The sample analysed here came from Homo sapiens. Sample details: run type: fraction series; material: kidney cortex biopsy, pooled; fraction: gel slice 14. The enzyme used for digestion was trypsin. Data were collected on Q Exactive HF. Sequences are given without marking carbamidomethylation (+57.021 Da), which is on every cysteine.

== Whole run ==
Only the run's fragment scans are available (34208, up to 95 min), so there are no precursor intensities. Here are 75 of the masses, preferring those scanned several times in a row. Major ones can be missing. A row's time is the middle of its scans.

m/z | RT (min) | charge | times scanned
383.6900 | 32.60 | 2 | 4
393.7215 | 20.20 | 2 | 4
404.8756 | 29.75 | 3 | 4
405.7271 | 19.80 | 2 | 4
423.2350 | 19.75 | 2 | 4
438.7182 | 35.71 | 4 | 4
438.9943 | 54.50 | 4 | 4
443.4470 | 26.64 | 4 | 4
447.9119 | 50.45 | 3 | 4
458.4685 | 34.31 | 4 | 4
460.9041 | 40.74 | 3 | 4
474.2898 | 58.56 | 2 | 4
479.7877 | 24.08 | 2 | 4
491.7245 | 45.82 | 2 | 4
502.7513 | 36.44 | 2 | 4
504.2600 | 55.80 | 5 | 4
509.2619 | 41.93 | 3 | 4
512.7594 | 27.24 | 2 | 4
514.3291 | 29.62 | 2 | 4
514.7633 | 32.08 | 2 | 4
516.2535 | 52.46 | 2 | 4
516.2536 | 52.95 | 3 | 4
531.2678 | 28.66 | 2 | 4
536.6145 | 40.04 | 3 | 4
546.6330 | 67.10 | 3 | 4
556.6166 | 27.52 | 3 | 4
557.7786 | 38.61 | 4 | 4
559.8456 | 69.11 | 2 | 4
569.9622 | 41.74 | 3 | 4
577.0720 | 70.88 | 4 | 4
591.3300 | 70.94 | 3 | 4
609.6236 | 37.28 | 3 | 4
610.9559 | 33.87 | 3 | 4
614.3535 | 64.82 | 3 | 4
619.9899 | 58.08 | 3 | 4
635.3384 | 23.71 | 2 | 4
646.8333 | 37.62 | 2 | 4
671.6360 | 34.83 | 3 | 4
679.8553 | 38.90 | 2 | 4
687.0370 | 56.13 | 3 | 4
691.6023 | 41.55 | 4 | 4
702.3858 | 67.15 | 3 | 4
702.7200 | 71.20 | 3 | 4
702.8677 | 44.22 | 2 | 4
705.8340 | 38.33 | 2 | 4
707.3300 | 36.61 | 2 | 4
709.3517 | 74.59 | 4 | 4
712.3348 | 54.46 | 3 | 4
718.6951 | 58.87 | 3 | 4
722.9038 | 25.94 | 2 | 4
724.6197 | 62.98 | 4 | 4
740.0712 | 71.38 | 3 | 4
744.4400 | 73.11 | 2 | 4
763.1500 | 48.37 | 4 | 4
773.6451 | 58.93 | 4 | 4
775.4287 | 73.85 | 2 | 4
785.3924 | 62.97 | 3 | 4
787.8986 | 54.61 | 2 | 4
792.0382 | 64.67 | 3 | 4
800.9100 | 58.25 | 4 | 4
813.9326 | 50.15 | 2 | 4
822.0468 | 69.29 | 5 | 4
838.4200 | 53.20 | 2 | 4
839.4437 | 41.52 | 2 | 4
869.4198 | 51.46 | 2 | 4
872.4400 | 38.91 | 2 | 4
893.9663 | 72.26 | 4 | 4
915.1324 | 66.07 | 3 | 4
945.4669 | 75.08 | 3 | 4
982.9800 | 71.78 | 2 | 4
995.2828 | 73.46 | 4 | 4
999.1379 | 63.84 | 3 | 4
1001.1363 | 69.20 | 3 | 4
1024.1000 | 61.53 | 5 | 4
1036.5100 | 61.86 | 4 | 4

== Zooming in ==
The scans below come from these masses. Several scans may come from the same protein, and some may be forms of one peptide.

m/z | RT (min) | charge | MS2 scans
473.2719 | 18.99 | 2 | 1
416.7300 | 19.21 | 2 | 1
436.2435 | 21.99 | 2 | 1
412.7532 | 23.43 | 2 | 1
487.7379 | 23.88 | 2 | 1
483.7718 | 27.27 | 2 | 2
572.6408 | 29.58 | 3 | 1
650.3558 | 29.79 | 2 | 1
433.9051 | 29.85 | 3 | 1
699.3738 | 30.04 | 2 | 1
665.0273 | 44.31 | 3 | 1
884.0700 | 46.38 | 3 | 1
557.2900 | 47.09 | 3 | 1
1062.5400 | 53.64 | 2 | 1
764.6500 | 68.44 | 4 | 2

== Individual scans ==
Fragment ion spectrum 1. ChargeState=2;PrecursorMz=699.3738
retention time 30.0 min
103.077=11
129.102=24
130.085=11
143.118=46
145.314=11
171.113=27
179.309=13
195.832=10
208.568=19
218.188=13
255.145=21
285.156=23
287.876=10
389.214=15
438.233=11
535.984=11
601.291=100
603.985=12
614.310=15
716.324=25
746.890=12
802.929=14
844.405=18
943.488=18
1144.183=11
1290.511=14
Marked peaks: y4 (389.214); y6 +PD (601.291); y7 +D (716.324); y8 +K (844.405); y9 +V (943.488); y12++ +VNA (614.310); b2 +GI (171.113); y1-H2O (129.102); y1-NH3 (130.085); b5-NH3 (438.233); a2 (143.118); internal VNA (285.156)
ID: GIVNAVKDPDANGK (confidence 0.90)
From: NADH dehydrogenase [ubiquinone] 1 alpha subcomplex subunit 9, mitochondrial (NDUFA9, Q16795)

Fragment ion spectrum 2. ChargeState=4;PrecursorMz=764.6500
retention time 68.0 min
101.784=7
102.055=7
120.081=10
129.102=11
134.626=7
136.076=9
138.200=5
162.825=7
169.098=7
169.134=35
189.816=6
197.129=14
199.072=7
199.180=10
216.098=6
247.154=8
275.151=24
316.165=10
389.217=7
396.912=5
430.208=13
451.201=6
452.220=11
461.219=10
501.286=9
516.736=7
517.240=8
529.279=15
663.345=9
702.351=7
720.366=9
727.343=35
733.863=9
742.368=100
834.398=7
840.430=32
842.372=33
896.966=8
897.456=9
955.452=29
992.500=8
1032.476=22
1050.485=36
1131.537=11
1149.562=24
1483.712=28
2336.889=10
Marked peaks: -
ID: no confident match

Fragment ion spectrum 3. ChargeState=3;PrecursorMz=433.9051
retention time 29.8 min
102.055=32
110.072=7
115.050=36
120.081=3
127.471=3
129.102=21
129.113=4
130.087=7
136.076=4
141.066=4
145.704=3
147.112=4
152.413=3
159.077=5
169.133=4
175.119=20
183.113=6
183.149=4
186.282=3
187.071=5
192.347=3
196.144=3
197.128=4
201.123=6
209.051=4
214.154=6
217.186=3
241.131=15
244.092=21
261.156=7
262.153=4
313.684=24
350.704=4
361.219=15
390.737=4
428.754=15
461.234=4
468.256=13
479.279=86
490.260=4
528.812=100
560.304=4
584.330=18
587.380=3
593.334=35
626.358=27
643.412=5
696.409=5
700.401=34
Marked peaks: y1 +R (175.119); y2 +S (262.153); y3 +V (361.219); y4 +E (490.260); y6 +PL (700.401); y6++ (350.704); y7++ +R (428.754); y8++ +T (479.279); y9++ +V (528.812); y10++ +E (593.334); b2 +GG (115.050); b3 +E (244.092); y10-H2O++ (584.330); internal GE-CO (159.077); internal VT-H2O (183.113); internal GE (187.071); internal VT (201.123); imm E (102.055); imm R (129.113)
ID: GGEVTRPLEVSR (confidence 0.99)
From: Sorting nexin-15 (SNX15, Q9NRS6)

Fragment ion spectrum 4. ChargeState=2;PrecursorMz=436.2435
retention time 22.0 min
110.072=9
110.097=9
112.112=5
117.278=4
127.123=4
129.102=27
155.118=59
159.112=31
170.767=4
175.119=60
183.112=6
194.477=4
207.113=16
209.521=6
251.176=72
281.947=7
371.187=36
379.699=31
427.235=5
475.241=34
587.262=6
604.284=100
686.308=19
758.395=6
Marked peaks: -
ID: no confident match

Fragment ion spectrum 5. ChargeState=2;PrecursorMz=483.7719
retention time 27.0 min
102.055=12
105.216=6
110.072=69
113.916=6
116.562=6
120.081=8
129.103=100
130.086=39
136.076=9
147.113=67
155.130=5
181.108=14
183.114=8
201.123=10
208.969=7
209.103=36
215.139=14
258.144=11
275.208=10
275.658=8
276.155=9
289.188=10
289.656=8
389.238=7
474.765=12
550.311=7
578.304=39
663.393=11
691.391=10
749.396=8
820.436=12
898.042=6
Marked peaks: y1 +K (147.113); y2 +E (276.155); y3 +I (389.238); b4 (578.304); b4++ (289.656); b5 +I (691.391); b6 +E (820.436); y1-H2O (129.103); y1-NH3 (130.086); y2-H2O (258.144); a4 (550.311); a5 (663.393); precursor-H2O++ (474.765); imm E (102.055); imm Y (136.076)
ID: [Delta:H(2)C(2)]-YM[Oxidation]KIIEK (confidence 0.65)
From: AP-1 complex subunit mu-2 (AP1M2, Q9Y6Q5), if the peptide is right

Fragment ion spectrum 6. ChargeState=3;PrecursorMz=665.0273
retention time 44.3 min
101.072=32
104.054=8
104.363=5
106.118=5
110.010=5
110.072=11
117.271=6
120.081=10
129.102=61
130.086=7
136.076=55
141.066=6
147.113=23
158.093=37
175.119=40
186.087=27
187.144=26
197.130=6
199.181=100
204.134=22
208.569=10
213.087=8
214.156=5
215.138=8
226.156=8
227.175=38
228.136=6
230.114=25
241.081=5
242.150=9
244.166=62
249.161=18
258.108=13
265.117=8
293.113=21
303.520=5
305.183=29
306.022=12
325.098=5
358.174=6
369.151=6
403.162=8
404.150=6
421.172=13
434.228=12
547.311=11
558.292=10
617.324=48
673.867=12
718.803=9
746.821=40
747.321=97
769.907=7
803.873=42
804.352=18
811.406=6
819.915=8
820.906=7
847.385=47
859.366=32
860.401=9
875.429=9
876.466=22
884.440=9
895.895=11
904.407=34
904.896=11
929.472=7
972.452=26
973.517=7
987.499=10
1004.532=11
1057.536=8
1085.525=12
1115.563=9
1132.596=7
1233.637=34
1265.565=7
Marked peaks: y1 +K (147.113); y2 +G (204.134); y3 +T (305.183); y4 +E (434.228); y5 +L (547.311); y8 +SNK (876.466); y9 +Q (1004.532); y10 +Q (1132.596); y11 +T (1233.637); y11++ (617.324); y12++ +I (673.867); y14++ +EY (819.915); b2 +IL (227.175); y1-H2O (129.102); y1-NH3 (130.086); y9-NH3 (987.499); y10-NH3 (1115.563); y10-NH3++ (558.292); y14-NH3++ (811.406); y15-NH3++ (875.429); a2 (199.181); internal TQQ (358.174); internal QEY-H2O (403.162); internal QEY (421.172); imm Q (101.072); imm Y (136.076)
ID: ILQEYITQQSNKLETGK (confidence 0.99)
From: AP-1 complex subunit mu-2 (AP1M2, Q9Y6Q5)

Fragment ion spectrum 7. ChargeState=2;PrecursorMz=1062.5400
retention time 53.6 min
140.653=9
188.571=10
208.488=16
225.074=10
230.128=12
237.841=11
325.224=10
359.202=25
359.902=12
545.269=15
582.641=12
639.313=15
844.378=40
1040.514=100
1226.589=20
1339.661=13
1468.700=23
Marked peaks: y3 +SPR (359.202); y5 +AD (545.269); y8 +PSD (844.378); y10 +PV (1040.514); y12 +SV (1226.589); y13 +I (1339.661); y14 +E (1468.700); b7-NH3 (639.313)
ID: QSVANGVEISVPVPSDADSPR (confidence 0.90)
From: AP-1 complex subunit mu-2 (AP1M2, Q9Y6Q5)

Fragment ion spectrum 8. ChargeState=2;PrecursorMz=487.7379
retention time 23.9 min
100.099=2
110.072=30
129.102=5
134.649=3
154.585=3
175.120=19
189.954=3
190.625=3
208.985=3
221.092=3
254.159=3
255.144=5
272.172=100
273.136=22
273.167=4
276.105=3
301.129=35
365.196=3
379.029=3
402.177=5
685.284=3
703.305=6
Marked peaks: y1 +R (175.120); y2 +P (272.172); b2 +HY (301.129); b3 +T (402.177); b6 +VSD (703.305); y2-H2O (254.159); y2-NH3 (255.144); a2 (273.136); imm H (110.072)
ID: HYTVSDPR (confidence 0.98)
From: Sorting nexin-15 (SNX15, Q9NRS6)

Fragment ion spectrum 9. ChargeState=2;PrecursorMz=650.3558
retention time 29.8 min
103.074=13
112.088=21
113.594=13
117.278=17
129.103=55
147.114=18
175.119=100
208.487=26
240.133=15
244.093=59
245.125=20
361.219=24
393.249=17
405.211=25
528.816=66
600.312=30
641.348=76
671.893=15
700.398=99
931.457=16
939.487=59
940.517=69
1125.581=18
Same neutral mass as scan 3, at another charge and at about the same time. Shared peaks include that scan's b3, y1, y3, y6 and y9++.
Marked peaks: y1 +R (175.119); y3 +VS (361.219); y6 +PLE (700.398); y9++ +VTR (528.816); b3 +GGE (244.093); b6 +VTR (600.312); b9 +PLE (939.487); b11 +VS (1125.581); y2-NH3 (245.125); y8-NH3 (940.517); precursor-H2O++ (641.348); imm R-NH3 (112.088)
ID: GGEVTRPLEVSR (confidence 0.90)
From: Sorting nexin-15 (SNX15, Q9NRS6)

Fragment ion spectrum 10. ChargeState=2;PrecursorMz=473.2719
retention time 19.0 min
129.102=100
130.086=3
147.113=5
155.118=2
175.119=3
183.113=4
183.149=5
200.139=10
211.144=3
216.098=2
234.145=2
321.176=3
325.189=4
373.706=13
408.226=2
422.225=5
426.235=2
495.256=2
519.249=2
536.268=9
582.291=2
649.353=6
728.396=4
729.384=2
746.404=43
Marked peaks: y1 +K (147.113); y2 +S (234.145); y3 +S (321.176); y4 +T (422.225); y5 +N (536.268); y6 +L (649.353); y7 +P (746.404); y7++ (373.706); b2 +AK (200.139); y1-H2O (129.102); y1-NH3 (130.086); y7-H2O (728.396); y7-NH3 (729.384); b2-NH3 (183.113); internal PL-CO (183.149); internal PL (211.144); internal NT (216.098); internal PLN (325.189); internal PLNT (426.235)
ID: AKPLNTSSK (confidence 0.99)
From: 5'-nucleotidase domain-containing protein 1 (NT5DC1, Q5TFE4)

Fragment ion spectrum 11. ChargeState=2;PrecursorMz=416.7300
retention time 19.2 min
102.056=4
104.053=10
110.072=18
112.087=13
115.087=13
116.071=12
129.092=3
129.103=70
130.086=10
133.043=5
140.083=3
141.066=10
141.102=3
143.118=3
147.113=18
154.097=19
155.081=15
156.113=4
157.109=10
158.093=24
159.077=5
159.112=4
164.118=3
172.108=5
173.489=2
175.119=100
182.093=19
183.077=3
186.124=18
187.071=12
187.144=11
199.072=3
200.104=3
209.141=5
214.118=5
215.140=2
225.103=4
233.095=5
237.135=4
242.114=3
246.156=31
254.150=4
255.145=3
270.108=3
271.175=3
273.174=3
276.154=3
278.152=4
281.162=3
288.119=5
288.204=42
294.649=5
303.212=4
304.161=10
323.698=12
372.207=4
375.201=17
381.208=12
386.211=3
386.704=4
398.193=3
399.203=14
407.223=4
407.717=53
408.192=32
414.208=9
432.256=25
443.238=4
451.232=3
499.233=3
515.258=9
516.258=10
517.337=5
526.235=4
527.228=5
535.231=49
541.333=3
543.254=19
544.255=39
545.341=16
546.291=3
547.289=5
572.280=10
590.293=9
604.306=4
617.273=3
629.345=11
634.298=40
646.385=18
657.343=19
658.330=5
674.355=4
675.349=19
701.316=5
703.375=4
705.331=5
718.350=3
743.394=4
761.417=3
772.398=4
Marked peaks: y1 +R (175.119); y2 +E (304.161); y3 +K (432.256); y4 +L (545.341); y4++ (273.174); y5 +T (646.385); y5++ (323.698); y6 +D (761.417); y6++ (381.208); b2 +AD (187.071); b3 +T (288.119); y1-H2O (157.109); y1-NH3 (158.093); y6-H2O (743.394); y6-H2O++ (372.207); b3-H2O (270.108); a2 (159.077); imm E (102.056); imm R-NH3 (112.087)
ID: ADTLKER (confidence 0.99)
From: Casein kinase I isoform gamma-2 (CSNK1G2, P78368) (or a close relative)

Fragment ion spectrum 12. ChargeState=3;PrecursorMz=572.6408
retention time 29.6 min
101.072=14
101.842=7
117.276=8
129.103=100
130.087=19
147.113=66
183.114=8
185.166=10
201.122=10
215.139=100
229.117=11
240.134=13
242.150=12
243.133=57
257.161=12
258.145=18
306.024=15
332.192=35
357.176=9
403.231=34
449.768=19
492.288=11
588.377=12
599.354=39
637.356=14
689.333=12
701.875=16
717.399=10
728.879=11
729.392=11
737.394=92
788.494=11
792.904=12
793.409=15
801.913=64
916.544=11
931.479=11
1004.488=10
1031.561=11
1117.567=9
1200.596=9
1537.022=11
Marked peaks: y1 +K (147.113); y3 +GQ (332.192); y4 +A (403.231); y6 +PV (599.354); y12++ (637.356); y13++ +E (701.875); y14++ +A (737.394); y15++ +E (801.913); b2 +IE (243.133); b10 (1117.567); y1-H2O (129.103); y1-NH3 (130.087); y2-H2O (257.161); y2-NH3 (258.145); y7-NH3 (729.392); y14-NH3++ (728.879); y15-H2O++ (792.904); y15-NH3++ (793.409); a2 (215.139); imm Q (101.072)
ID: IEAEKGRDAFPVAGQK (confidence 0.99)
From: UV excision repair protein RAD23 homolog A (RAD23A, P54725)

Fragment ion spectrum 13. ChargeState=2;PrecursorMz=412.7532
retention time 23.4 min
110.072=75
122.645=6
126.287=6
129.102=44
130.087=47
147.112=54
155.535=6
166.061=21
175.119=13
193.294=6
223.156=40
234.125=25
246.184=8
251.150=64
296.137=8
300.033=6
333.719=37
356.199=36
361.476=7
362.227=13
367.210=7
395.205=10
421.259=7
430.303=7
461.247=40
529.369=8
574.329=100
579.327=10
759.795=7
Marked peaks: y1 +K (147.112); y2 +V (246.184); y4 +IA (430.303); y5 +V (529.369); y6++ +H (333.719); y7++ +G (362.227); b3 +TGH (296.137); b4 +V (395.205); b6 +IA (579.327); y1-H2O (129.102); y1-NH3 (130.087); a4 (367.210); internal HVIA (421.259); imm H (110.072)
ID: TGHVIAVK (confidence 0.99)
From: Dual specificity mitogen-activated protein kinase kinase 7 (MAP2K7, O14733)

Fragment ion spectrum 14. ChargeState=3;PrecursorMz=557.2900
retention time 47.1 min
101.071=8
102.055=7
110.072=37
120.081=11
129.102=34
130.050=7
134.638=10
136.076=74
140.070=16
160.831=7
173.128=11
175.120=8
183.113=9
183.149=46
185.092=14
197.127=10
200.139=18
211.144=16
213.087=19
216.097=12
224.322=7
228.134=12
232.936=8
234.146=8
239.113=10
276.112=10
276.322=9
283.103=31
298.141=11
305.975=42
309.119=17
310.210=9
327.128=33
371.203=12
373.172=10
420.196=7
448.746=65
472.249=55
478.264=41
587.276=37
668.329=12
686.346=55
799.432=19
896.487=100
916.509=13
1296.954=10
Marked peaks: -
ID: no reliable match

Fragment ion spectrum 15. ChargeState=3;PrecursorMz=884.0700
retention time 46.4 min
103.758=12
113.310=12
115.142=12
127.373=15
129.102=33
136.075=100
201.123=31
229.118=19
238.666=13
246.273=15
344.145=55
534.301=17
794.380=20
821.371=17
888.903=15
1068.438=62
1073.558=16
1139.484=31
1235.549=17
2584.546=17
Marked peaks: y4 (534.301); y7 +GDD (821.371); y9 +SC (1068.438); y10 +A (1139.484); b2 +DL (229.118); b3 +D (344.145); b10 (1235.549); y1-H2O (129.102); a2 (201.123); internal PNKQYY (794.380); imm Y (136.075)
ID: DLDFNPNKQYYLASCGDDCKVK (confidence 0.90)
From: EARP and GARP complex-interacting protein 1 (EIPR1, Q53HC9)

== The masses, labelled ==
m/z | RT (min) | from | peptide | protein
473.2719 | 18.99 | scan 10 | AKPLNTSSK | NT5DC1
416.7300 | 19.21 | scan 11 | ADTLKER | CSNK1G2 (or a close relative)
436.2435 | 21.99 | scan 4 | no label | -
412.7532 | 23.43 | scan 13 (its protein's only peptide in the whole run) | TGHVIAVK | MAP2K7 (rests on one peptide)
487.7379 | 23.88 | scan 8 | HYTVSDPR | SNX15
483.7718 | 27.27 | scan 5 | [Delta:H(2)C(2)]-YM[Oxidation]KIIEK (uncertain) | AP1M2, if the peptide is right
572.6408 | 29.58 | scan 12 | IEAEKGRDAFPVAGQK | RAD23A
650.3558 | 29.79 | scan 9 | GGEVTRPLEVSR | SNX15
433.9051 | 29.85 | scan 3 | GGEVTRPLEVSR | SNX15
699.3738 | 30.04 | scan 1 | GIVNAVKDPDANGK | NDUFA9
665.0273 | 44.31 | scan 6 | ILQEYITQQSNKLETGK | AP1M2
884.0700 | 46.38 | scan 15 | DLDFNPNKQYYLASCGDDCKVK | EIPR1
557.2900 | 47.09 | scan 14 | no label | -
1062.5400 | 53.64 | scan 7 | QSVANGVEISVPVPSDADSPR | AP1M2
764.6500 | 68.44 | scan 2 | no label | -

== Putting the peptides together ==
- Scans 3, 8 and 9: 2 peptides of Sorting nexin-15 (SNX15, Q9NRS6). These scans cover residues 12-19 and 125-136 of its 342 residues.
- Scans 6 and 7: 2 peptides of AP-1 complex subunit mu-2 (AP1M2, Q9Y6Q5). These scans cover residues 130-146 and 304-324 of its 423 residues. Scan 5 may belong here too.